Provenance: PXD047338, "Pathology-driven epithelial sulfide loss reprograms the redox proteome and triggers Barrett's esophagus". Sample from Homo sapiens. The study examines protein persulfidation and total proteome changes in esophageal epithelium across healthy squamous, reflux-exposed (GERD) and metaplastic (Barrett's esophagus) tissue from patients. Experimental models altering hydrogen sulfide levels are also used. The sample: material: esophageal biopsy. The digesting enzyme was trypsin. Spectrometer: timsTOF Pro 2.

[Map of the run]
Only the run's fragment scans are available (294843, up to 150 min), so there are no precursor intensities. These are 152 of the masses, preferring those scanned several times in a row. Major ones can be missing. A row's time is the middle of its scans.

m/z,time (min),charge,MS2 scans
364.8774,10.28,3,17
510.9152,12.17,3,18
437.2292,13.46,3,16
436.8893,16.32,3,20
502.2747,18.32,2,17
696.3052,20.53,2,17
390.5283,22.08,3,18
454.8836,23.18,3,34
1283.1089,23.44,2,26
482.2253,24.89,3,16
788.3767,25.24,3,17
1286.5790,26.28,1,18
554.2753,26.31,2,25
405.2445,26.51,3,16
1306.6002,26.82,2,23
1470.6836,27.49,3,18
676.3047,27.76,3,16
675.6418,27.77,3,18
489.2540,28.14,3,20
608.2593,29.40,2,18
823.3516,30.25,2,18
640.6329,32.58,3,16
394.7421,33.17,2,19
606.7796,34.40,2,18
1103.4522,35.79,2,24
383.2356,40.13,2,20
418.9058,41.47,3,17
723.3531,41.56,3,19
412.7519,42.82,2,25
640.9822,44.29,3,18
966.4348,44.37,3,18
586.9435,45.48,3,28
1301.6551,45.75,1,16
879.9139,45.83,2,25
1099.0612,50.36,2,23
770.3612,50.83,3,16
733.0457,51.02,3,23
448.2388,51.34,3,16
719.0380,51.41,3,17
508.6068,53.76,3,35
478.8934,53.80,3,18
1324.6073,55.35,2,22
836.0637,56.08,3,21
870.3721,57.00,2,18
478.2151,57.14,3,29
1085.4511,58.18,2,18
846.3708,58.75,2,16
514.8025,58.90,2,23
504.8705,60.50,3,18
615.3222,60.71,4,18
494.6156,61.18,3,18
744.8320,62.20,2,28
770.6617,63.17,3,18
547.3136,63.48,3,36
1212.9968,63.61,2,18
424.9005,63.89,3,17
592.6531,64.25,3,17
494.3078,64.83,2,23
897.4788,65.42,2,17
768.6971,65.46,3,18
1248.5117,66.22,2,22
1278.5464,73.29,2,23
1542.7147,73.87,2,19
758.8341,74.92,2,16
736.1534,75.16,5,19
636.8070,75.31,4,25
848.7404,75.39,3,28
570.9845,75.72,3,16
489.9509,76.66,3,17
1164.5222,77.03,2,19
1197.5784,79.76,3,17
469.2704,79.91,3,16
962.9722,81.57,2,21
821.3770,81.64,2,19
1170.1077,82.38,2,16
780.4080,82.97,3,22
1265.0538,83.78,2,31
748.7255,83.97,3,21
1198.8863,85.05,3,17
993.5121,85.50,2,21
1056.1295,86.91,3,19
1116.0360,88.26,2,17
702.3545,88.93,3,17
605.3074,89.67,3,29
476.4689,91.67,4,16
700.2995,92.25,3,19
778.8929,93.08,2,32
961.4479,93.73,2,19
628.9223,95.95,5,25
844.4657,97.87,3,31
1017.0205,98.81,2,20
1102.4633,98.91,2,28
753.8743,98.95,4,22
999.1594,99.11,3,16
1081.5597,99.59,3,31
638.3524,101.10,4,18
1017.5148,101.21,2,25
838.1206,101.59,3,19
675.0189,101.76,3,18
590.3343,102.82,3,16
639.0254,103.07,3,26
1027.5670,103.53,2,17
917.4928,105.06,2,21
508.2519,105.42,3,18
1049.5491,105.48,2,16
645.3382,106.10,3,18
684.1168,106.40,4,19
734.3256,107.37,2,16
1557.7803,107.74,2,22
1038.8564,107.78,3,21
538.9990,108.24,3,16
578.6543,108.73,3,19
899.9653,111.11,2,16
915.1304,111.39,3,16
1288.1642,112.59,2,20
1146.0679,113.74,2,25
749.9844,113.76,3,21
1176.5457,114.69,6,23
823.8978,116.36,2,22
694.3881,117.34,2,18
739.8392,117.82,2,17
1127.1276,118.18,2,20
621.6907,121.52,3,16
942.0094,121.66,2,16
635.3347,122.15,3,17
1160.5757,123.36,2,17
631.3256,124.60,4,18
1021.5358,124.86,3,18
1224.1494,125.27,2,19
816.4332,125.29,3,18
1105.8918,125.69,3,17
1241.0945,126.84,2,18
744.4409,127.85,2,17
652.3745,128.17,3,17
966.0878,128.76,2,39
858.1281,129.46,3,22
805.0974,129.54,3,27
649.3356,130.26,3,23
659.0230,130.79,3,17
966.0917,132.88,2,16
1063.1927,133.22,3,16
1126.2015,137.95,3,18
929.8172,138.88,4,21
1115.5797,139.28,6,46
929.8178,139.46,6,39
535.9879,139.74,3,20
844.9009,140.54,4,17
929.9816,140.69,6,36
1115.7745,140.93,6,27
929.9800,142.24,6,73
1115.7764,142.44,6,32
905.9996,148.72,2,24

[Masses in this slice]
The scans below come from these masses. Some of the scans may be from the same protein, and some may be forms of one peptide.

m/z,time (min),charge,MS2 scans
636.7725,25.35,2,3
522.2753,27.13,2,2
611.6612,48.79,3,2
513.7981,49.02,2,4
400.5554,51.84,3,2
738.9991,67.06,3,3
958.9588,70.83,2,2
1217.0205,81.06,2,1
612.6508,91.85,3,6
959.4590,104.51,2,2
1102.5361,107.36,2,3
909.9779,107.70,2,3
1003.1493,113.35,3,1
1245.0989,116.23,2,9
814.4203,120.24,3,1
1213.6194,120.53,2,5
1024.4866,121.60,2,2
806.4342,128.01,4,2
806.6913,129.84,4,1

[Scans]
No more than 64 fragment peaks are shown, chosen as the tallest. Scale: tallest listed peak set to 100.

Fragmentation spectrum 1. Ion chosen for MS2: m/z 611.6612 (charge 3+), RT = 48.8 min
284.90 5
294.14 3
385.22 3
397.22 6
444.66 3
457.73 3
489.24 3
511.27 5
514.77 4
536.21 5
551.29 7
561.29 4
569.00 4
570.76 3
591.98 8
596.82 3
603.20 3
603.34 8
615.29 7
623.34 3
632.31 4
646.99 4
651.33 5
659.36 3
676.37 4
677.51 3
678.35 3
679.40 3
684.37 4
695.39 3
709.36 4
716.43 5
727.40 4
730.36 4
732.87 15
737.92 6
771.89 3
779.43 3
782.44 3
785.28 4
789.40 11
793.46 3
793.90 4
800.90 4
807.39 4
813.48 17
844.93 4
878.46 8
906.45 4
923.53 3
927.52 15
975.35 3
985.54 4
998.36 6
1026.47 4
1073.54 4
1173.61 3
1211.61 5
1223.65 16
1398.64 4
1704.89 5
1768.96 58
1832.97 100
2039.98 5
Peaks accounted for:
m/z 603.34: y_6
m/z 716.43: y_7 +I
m/z 813.48: y_8 +P
m/z 927.52: y_9 +N
m/z 807.39: b_6
m/z 906.45: b_7 +V
m/z 615.29: b_5-CH4SO
m/z 878.46: a_7
m/z 1832.97: parent
Peptide call: RM(+15.99)LDM(+15.99)KVNPIQGLASK - highly likely

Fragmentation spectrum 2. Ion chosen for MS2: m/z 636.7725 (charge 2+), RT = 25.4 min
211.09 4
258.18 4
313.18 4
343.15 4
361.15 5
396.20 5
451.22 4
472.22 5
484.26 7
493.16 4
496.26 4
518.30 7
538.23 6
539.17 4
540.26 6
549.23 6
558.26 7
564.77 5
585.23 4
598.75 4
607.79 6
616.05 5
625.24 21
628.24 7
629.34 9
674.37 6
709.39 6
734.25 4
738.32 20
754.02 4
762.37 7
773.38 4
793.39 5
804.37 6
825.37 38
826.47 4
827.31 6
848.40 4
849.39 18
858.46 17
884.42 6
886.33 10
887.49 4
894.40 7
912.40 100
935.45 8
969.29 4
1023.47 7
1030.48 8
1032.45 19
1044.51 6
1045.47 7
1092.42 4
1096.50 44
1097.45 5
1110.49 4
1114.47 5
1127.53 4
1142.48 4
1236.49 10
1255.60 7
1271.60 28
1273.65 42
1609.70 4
Peaks accounted for:
m/z 625.24: y_5
m/z 738.32: y_6 +L
m/z 825.37: y_7 +S
m/z 912.40: y_8 +S
m/z 1114.47: y_9 +W(+15.99)
m/z 361.15: b_3 +ASW(+15.99)
m/z 848.40: y_8-CH4SO
m/z 894.40: y_8-H2O
m/z 1097.45: y_9-NH3
m/z 549.23: y_9-NH3++
Peptide call: ASW(+15.99)SSLSM(+15.99)DEK - highly likely

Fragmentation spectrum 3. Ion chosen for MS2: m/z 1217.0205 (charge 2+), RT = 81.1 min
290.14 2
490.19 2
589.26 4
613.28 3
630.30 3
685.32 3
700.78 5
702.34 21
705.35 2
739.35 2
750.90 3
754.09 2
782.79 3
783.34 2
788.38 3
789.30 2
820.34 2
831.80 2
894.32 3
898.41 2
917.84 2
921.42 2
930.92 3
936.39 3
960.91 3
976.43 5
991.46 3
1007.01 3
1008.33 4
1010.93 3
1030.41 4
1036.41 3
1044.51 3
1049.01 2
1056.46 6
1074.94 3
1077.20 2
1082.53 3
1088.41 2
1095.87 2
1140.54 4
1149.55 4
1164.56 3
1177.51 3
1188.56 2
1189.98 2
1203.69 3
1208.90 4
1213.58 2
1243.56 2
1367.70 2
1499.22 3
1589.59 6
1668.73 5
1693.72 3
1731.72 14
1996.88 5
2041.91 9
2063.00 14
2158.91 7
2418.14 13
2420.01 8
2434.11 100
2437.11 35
Peaks accounted for:
m/z 936.39: y_8
m/z 1731.72: y_15
m/z 490.19: b_4
m/z 589.26: b_5 +V
m/z 702.34: b_6 +L
m/z 1140.54: b_10
m/z 685.32: b_6-NH3
Peptide call: NYDPVLPPM(+15.99)PEDIDDEEDSVK - highly likely

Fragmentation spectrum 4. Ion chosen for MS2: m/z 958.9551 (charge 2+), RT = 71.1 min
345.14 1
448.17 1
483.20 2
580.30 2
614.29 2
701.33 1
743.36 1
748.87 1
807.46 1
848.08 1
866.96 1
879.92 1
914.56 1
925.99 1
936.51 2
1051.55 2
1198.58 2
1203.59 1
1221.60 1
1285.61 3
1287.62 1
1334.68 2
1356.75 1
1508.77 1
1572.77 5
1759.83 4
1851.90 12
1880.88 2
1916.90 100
Peaks accounted for:
m/z 580.30: y_4
m/z 807.46: y_6 +KV
m/z 936.51: y_7 +E
m/z 1051.55: y_8 +D
m/z 1198.58: y_9 +M(+15.99)
m/z 1285.61: y_10 +S
m/z 743.36: y_12++ +SL
m/z 1572.77: y_13 +S
m/z 879.92: y_14++ +W
m/z 614.29: b_6-H2O
m/z 701.33: b_7-H2O
m/z 1916.90: parent
Peptide call: ASWSSLSM(+15.99)DEKVELYR - highly likely

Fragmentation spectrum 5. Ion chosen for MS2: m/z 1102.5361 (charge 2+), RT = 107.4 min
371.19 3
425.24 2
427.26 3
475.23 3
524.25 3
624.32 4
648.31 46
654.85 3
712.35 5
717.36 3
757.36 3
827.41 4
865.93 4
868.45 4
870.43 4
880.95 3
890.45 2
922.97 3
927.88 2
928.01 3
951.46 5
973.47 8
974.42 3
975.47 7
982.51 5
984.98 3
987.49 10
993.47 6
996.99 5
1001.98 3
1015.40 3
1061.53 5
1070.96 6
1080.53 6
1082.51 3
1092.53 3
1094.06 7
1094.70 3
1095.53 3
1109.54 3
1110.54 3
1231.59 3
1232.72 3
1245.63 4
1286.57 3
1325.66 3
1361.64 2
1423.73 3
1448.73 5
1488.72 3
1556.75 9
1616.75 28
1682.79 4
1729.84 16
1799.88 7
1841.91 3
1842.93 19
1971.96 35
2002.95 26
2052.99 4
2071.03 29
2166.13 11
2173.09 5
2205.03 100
Peaks accounted for:
m/z 475.23: y_4
m/z 717.36: y_6 +EI
m/z 1231.59: y_11
m/z 1556.75: y_14 +PEV
m/z 648.31: b_5
m/z 973.47: b_8 +PEV
m/z 1616.75: b_14
m/z 1729.84: b_15 +I
m/z 1842.93: b_16 +I
m/z 1971.96: b_17 +E
m/z 2071.03: b_18 +V
m/z 827.41: y_7-H2O
m/z 2052.99: b_18-H2O
m/z 371.19: QEI internal
m/z 425.24: VPEV internal
Peptide call: RDNYVPEVSALDQEIIEVD - highly likely

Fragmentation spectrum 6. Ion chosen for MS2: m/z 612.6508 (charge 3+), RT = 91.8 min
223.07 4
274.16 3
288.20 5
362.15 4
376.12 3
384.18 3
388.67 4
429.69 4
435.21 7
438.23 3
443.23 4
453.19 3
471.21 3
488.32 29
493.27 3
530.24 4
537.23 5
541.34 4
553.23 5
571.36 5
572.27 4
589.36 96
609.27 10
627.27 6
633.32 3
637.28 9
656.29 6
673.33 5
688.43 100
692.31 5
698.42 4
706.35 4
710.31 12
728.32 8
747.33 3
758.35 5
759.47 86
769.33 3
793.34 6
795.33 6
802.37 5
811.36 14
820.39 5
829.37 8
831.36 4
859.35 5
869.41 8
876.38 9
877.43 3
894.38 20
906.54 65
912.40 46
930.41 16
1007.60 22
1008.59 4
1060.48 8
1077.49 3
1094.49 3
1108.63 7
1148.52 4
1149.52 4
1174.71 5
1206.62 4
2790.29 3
Peaks accounted for:
m/z 288.20: y_2 +LR
m/z 488.32: y_4 +SI
m/z 589.36: y_5 +T
m/z 688.43: y_6 +V
m/z 759.47: y_7 +A
m/z 906.54: y_8 +F
m/z 1108.63: y_10 +TT
m/z 627.27: b_6
m/z 728.32: b_7 +T
m/z 829.37: b_8 +T
m/z 930.41: b_9 +T
m/z 1077.49: b_10 +F
m/z 1148.52: b_11 +A
m/z 571.36: y_5-H2O
m/z 553.23: b_5-NH3
m/z 609.27: b_6-H2O
m/z 710.31: b_7-H2O
m/z 811.36: b_8-H2O
m/z 912.40: b_9-H2O
m/z 471.21: PSQGT internal
m/z 1149.52: b_11 iso1
Peptide call: QEPSQGTTTFAVTSILR - almost certain

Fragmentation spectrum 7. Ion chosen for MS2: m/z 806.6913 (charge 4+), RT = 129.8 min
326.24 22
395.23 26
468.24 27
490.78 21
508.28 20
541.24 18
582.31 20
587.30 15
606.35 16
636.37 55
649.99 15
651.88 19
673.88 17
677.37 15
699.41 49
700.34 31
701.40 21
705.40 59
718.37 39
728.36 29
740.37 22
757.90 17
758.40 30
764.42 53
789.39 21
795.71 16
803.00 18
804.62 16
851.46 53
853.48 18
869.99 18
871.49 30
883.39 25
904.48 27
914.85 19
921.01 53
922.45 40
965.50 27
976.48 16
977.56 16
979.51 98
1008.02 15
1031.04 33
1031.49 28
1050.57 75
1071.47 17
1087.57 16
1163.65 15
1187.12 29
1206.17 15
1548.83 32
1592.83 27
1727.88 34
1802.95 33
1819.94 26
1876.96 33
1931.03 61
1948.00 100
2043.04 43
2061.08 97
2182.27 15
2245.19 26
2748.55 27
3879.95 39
Peaks accounted for:
m/z 395.23: y_3 +TFK
m/z 636.37: y_6 +GAI
m/z 764.42: y_7 +Q
m/z 851.46: y_8 +S
m/z 979.51: y_9 +Q
m/z 1050.57: y_10 +A
m/z 1163.65: y_11 +L
m/z 1819.94: b_16
m/z 1948.00: b_17 +Q
m/z 2061.08: b_18 +I
m/z 1031.04: b_18++
m/z 1087.57: b_19++ +L
m/z 2245.19: b_20 +A
m/z 1187.12: b_21++ +Q
m/z 871.49: y_16-H2O++
m/z 1802.95: b_16-NH3
m/z 965.50: b_17-H2O++
m/z 2043.04: b_18-H2O
Peptide call: EVN(+0.98)GIPVEDKRPEEIIQILAQSQGAITFK - more likely than not

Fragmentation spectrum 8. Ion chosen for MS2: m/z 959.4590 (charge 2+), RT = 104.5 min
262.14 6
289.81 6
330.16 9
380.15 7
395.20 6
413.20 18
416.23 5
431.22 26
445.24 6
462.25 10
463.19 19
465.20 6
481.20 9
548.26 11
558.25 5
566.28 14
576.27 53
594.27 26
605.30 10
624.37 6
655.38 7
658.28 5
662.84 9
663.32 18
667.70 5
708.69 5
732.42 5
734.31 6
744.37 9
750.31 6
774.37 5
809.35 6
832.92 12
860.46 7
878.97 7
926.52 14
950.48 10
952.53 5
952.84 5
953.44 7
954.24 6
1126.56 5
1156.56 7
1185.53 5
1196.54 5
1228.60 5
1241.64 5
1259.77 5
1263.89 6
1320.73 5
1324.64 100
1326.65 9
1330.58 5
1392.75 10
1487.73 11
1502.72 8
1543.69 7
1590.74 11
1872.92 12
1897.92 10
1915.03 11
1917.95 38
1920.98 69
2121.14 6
Peaks accounted for:
m/z 262.14: y_2 +DK
m/z 462.25: y_4 +SI
m/z 1156.56: y_10
m/z 1324.64: y_12 +PA
m/z 1487.73: y_13 +Y
m/z 744.37: y_13++
m/z 330.16: b_3 +TDI
m/z 431.22: b_4 +T
m/z 594.27: b_5 +Y
m/z 1543.69: b_14
m/z 605.30: y_11-H2O++
m/z 413.20: b_4-H2O
m/z 576.27: b_5-H2O
m/z 566.28: a_5
Peptide call: TDITYPAGFM(+31.99)DVISIDK - about even

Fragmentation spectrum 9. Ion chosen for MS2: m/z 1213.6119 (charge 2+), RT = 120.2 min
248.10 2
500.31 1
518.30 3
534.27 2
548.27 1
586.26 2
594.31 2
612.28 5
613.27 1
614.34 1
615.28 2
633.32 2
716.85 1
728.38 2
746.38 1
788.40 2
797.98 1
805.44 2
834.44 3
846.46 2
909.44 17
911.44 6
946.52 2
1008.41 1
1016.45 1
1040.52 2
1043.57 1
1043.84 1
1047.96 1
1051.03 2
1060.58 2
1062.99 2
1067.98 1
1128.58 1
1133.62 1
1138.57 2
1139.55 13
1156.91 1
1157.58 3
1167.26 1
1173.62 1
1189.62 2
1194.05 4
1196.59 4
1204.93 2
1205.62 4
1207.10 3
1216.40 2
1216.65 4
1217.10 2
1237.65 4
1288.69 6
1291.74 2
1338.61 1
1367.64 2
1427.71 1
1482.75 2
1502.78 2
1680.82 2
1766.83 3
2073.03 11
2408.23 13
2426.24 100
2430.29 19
Peaks accounted for:
m/z 612.28: y_5
m/z 909.44: y_8 +PTV
m/z 1138.57: y_10 +TQ
m/z 1680.82: y_15
m/z 633.32: b_6
m/z 1060.58: b_10
m/z 1189.62: b_11 +Q(+0.98)
m/z 1288.69: b_12 +V
m/z 788.40: y_14-H2O++
m/z 2426.24: parent
Peptide call: LLDFGSLSNLQ(+0.98)VTQPTVGM(+15.99)NFK - about even; LLDFGSLSN(+0.98)LQVTQPTVGM(+15.99)NFK - less likely

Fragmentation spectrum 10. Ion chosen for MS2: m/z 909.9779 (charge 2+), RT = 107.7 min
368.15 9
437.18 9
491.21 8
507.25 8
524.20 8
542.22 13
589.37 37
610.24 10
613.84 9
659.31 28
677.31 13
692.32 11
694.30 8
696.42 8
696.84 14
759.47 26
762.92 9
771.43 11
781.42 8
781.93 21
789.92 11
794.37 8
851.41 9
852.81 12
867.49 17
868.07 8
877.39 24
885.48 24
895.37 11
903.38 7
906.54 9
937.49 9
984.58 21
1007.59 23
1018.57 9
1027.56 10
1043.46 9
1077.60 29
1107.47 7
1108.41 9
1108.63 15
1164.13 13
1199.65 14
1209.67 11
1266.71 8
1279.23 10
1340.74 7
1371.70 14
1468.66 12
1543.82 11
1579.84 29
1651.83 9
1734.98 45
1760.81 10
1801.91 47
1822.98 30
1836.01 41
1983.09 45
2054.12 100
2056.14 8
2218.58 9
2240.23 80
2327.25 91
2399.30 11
Compared with scan 6, the neutral mass is about 16.99 Da lighter. Shared peaks include that scan's y_5, y_7, y_8 and y_10.
Peaks accounted for:
m/z 589.37: y_5
m/z 759.47: y_7 +AV
m/z 906.54: y_8 +F
m/z 1007.59: y_9 +T
m/z 1108.63: y_10 +T
m/z 1209.67: y_11 +T
m/z 1266.71: y_12 +G
m/z 789.92: y_15++ +PSQ
m/z 610.24: b_6
m/z 781.42: y_15-NH3++
m/z 895.37: b_9-H2O
Peptide call: (-17.03)-QEPSQGTTTFAVTSILR - highly likely
Probably mixed in: SSGTASSVAFTPLQGLEIVNPQAAEKK [z=3] - b_6 491.21, b_8 677.31, y_7 771.43, y_8 885.48, y_17 1836.01, y_18 1983.09, y_19 2054.12, y_21 2240.23, y_22 2327.25

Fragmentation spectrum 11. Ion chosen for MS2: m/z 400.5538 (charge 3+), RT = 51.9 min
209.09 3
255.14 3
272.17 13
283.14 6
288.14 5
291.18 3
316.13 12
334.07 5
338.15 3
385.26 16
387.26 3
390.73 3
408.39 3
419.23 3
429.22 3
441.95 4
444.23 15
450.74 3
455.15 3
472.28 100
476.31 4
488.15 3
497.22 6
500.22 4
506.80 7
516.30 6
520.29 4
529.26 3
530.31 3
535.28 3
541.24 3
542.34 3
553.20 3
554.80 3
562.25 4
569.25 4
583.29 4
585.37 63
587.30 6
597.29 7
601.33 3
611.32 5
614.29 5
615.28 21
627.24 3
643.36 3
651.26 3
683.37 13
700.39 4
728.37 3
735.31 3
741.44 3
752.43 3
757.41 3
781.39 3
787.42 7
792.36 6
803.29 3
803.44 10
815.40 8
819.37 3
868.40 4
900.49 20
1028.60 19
Peaks accounted for:
m/z 272.17: y_2 +PR
m/z 385.26: y_3 +L
m/z 472.28: y_4 +S
m/z 585.37: y_5 +I
m/z 803.44: y_6 +W(+31.99)
m/z 900.49: y_7 +P
m/z 450.74: y_7++
m/z 1028.60: y_8 +K
m/z 615.28: b_5
m/z 728.37: b_6 +I
m/z 815.40: b_7 +S
m/z 283.14: b_3-NH3
m/z 597.29: b_5-H2O
m/z 316.13: PW(+31.99) internal
Peptide call: GNKPW(+31.99)ISLPR - highly likely

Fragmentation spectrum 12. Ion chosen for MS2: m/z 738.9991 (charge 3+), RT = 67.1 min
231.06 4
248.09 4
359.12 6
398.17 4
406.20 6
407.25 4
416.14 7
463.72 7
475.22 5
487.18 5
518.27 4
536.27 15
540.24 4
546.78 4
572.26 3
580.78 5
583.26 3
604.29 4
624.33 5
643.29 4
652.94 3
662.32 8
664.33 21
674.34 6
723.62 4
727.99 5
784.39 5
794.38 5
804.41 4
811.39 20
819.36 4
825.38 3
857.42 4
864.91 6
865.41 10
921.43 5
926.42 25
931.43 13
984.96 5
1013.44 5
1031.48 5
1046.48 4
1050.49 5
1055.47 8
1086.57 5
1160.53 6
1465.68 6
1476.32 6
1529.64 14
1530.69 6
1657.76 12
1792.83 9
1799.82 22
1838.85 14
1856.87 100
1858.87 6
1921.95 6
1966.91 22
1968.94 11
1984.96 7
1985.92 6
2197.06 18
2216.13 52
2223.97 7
Peaks accounted for:
m/z 536.27: y_4
m/z 664.33: y_5 +Q
m/z 811.39: y_6 +F
m/z 406.20: y_6++
m/z 926.42: y_7 +D
m/z 463.72: y_7++
m/z 1055.47: y_8 +E
m/z 643.29: y_10++ +TE
m/z 1657.76: y_13 +KPF
m/z 864.91: y_14++ +A
m/z 1799.82: y_15 +A
m/z 1856.87: y_16 +G
m/z 1984.96: y_17 +Q
m/z 1050.49: y_18++ +D
m/z 231.06: b_2 +DD
m/z 359.12: b_3 +Q
m/z 416.14: b_4 +G
m/z 487.18: b_5 +A
m/z 1031.48: b_10
m/z 1160.53: b_11 +E
m/z 518.27: y_4-H2O
m/z 794.38: y_6-NH3
m/z 1465.68: y_12-CH4SO
m/z 1838.85: y_16-H2O
m/z 1966.91: y_17-H2O
m/z 572.26: b_11-NH3++
m/z 475.22: PFTE internal
m/z 865.41: y_14++ iso1
Peptide call: DDQGAAKPFTEEDFQEM(+15.99)IK - almost certain

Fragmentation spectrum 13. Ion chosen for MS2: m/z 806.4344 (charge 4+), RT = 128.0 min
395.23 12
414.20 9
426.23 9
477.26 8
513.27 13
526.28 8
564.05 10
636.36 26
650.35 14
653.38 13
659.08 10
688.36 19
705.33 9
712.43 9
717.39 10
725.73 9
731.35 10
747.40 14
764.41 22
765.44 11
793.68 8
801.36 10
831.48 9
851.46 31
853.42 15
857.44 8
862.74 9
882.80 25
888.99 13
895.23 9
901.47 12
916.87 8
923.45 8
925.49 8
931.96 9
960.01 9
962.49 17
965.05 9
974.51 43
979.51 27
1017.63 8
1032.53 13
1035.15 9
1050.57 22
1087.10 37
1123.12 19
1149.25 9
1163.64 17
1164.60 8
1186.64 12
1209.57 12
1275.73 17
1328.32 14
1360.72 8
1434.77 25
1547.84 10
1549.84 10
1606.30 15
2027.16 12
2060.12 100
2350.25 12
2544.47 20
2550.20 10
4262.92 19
Peaks accounted for:
m/z 395.23: y_3 +TFK
m/z 636.36: y_6 +GAI
m/z 764.41: y_7 +Q
m/z 851.46: y_8 +S
m/z 426.23: y_8++
m/z 979.51: y_9 +Q
m/z 1050.57: y_10 +A
m/z 1163.64: y_11 +L
m/z 513.27: b_5
m/z 2060.12: b_18
m/z 1087.10: b_19++ +L
m/z 1186.64: b_21++ +AQ
m/z 747.40: y_7-NH3
m/z 962.49: y_9-NH3
m/z 1032.53: y_10-H2O
m/z 901.47: b_16-NH3++
Peptide call: EVNGIPVEDKRPEEIIQILAQSQGAITFK - highly likely

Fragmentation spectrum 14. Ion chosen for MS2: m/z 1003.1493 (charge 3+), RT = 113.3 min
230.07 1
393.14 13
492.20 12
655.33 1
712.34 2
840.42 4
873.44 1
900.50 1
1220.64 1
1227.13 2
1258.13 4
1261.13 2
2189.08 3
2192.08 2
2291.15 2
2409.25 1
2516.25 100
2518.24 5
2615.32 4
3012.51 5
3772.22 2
Peaks accounted for:
m/z 1258.13: y_22++
m/z 230.07: b_2 +DN
m/z 393.14: b_3 +Y
m/z 492.20: b_4 +V
Peptide call: DNYVPEVSALDQEIIEVDPDTKEM(+15.99)LK selected as M+1 - about even

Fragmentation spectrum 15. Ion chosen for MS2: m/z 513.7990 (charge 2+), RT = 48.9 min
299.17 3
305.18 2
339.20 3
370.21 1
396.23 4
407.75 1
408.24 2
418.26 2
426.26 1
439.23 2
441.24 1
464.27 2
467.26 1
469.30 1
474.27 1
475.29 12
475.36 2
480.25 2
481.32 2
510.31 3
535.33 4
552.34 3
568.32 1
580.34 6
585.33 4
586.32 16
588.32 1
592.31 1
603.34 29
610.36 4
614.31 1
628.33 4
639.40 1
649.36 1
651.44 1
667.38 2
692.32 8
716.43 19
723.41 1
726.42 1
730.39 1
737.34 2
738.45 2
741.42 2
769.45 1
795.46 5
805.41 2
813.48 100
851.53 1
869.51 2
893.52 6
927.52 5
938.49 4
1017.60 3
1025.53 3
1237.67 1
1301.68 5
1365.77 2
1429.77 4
Compared with scan 1, this peptide measures about 806.38 Da lighter. Recurring here: scan 1's y_6, y_7, y_8 and y_9.
Peaks accounted for:
m/z 305.18: y_3 +ASK
m/z 418.26: y_4 +L
m/z 475.29: y_5 +G
m/z 603.34: y_6 +Q
m/z 716.43: y_7 +I
m/z 813.48: y_8 +P
m/z 927.52: y_9 +N
m/z 464.27: y_9++
m/z 585.33: y_6-H2O
m/z 586.32: y_6-NH3
m/z 795.46: y_8-H2O
m/z 592.31: b_6-NH3
m/z 299.17: IQG internal
m/z 339.20: PIQ internal
m/z 370.21: QGLA internal
m/z 580.34: PIQGLA internal
Peptide call: VNPIQGLASK - almost certain

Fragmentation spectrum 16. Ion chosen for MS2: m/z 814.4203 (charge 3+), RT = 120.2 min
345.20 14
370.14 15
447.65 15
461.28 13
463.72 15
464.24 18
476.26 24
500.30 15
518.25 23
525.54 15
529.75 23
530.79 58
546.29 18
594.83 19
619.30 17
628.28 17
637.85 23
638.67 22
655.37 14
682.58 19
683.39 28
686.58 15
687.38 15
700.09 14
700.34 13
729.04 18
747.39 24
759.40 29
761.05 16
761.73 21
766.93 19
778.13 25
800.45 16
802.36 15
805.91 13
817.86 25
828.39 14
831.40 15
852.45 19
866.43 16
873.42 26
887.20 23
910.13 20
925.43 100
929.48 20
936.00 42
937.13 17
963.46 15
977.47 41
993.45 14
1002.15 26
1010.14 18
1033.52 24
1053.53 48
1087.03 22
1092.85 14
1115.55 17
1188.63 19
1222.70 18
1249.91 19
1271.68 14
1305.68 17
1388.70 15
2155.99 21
Peaks accounted for: none made
Peptide call: unknown

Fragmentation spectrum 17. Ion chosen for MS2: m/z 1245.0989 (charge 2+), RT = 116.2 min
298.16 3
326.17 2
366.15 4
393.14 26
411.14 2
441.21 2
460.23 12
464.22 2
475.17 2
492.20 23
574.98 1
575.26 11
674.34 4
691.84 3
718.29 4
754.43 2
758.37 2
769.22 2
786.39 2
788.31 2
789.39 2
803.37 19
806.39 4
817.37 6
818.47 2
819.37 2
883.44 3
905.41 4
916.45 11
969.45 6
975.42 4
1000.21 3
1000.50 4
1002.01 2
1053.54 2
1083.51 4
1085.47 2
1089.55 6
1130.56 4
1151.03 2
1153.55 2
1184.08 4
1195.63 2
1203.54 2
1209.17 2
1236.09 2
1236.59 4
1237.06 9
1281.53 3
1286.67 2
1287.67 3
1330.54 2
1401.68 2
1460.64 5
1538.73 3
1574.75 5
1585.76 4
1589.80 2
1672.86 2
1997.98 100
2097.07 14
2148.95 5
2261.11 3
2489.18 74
Peaks accounted for:
m/z 460.23: y_4
m/z 575.26: y_5 +D
m/z 803.37: y_7 +EV
m/z 916.45: y_8 +I
m/z 1401.68: y_12
m/z 1585.76: y_14 +AL
m/z 1997.98: y_18
m/z 2097.07: y_19 +V
m/z 1130.56: y_20++ +Y
m/z 393.14: b_3 +DNY
m/z 492.20: b_4 +V
m/z 718.29: b_6 +PE
m/z 817.37: b_7 +V
m/z 975.42: b_9 +SA
m/z 1203.54: b_11 +LD
m/z 1460.64: b_13 +QE
m/z 475.17: b_4-NH3
m/z 1236.09: parent-H2O++
m/z 1236.59: parent-NH3++
m/z 2489.18: parent
m/z 326.17: VPE internal
Peptide call: DNYVPEVSALDQEIIEVDPDTK - almost certain

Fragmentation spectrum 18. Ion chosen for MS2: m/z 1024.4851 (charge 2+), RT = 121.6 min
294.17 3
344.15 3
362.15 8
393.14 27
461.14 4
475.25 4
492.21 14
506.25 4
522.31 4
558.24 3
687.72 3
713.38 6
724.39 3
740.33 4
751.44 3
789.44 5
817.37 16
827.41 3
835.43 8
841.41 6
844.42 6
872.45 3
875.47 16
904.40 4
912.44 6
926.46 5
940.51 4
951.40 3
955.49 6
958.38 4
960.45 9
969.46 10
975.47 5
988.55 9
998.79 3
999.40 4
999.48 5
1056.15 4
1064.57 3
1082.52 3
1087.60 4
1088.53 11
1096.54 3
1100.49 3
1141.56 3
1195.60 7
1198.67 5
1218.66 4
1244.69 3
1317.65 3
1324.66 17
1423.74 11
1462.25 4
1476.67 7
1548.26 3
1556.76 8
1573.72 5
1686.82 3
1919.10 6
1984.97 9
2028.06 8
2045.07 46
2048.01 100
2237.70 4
Against scan 5, the neutral mass is about 156.10 Da lighter. The peaks in common include scan 5's y_4 and y_14. Shifted by that mass: that scan's b_5 to 492.21 (b_4 here), b_8 to 817.37 (b_7 here), b_15 to 1573.72 (b_14 here), b_16 to 1686.82 (b_15 here).
Peaks accounted for:
m/z 362.15: y_3 +EVD
m/z 475.25: y_4 +I
m/z 960.45: y_8
m/z 1556.76: y_14
m/z 393.14: b_3 +DNY
m/z 492.21: b_4 +V
m/z 817.37: b_7 +PEV
m/z 904.40: b_8 +S
m/z 1088.53: b_10 +AL
m/z 1573.72: b_14
m/z 1686.82: b_15 +I
m/z 344.15: y_3-H2O
m/z 827.41: y_7-H2O
Peptide call: DNYVPEVSALDQEIIEVD - highly likely

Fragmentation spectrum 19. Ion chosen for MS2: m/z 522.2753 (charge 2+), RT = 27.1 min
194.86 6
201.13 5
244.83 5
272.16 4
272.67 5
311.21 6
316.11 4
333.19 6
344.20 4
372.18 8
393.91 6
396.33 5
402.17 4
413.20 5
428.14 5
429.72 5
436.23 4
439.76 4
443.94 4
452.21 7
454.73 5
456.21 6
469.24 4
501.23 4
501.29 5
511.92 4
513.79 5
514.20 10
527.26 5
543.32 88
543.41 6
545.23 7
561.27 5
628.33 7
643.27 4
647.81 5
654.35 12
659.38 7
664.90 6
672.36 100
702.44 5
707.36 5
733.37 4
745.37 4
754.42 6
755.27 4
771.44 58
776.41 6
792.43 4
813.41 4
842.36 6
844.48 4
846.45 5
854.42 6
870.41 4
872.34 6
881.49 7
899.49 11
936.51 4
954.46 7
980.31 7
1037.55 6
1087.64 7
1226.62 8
Peaks accounted for:
m/z 333.19: y_3 +GTR
m/z 543.32: y_5 +PL
m/z 272.16: y_5++
m/z 672.36: y_6 +E
m/z 771.44: y_7 +V
m/z 899.49: y_9 +GA
m/z 501.23: b_6
m/z 654.35: y_6-H2O
m/z 881.49: y_9-H2O
Peptide call: SGGAVEPLGTR - almost certain

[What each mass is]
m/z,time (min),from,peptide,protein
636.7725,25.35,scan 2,ASW(+15.99)SSLSM(+15.99)DEK,COX4I1
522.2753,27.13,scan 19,SGGAVEPLGTR,ZPR1
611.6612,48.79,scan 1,RM(+15.99)LDM(+15.99)KVNPIQGLASK,COX4I1
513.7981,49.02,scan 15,VNPIQGLASK,COX4I1
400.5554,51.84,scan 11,GNKPW(+31.99)ISLPR,RPS4X (or a close relative)
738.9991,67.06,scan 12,DDQGAAKPFTEEDFQEM(+15.99)IK,MPP7
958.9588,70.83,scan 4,ASWSSLSM(+15.99)DEKVELYR,COX4I1
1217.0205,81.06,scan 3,NYDPVLPPM(+15.99)PEDIDDEEDSVK,MPP7
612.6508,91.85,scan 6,QEPSQGTTTFAVTSILR,IGHA1
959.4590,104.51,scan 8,TDITYPAGFM(+31.99)DVISIDK (only a guess),"RPS4X, if the peptide is right"
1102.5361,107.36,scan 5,RDNYVPEVSALDQEIIEVD,RPS17
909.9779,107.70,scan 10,(-17.03)-QEPSQGTTTFAVTSILR,IGHA1
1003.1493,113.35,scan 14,DNYVPEVSALDQEIIEVDPDTKEM(+15.99)LK selected as M+1 (uncertain),"RPS17, if the peptide is right"
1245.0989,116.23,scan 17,DNYVPEVSALDQEIIEVDPDTK,RPS17
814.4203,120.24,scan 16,not assigned,-
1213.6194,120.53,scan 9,LLDFGSLSNLQ(+0.98)VTQPTVGM(+15.99)NFK (only a guess),"RPS17, if the peptide is right"
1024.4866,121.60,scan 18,DNYVPEVSALDQEIIEVD,RPS17
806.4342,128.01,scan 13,EVNGIPVEDKRPEEIIQILAQSQGAITFK,MPP7
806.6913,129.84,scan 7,EVN(+0.98)GIPVEDKRPEEIIQILAQSQGAITFK (uncertain),"MPP7, if the peptide is right"

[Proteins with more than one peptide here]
- Scans 1, 2, 4 and 15: 4 peptides of Cytochrome c oxidase subunit 4 isoform 1, mitochondrial (COX4I1, P13073). These scans cover residues 68-83 and 144-159 of its 169 residues.
- Scans 3, 12 and 13: 3 peptides of MAGUK p55 subfamily member 7 (MPP7, Q5T2T1). These scans cover residues 118-138, 187-215 and 508-526 of its 576 residues. Scan 7 may belong here too.
- Scans 5, 17 and 18: 3 peptides of Small ribosomal subunit protein eS17 (RPS17, P08708). These scans cover residues 81-103 of its 135 residues. Scans 9 and 14 may belong here too.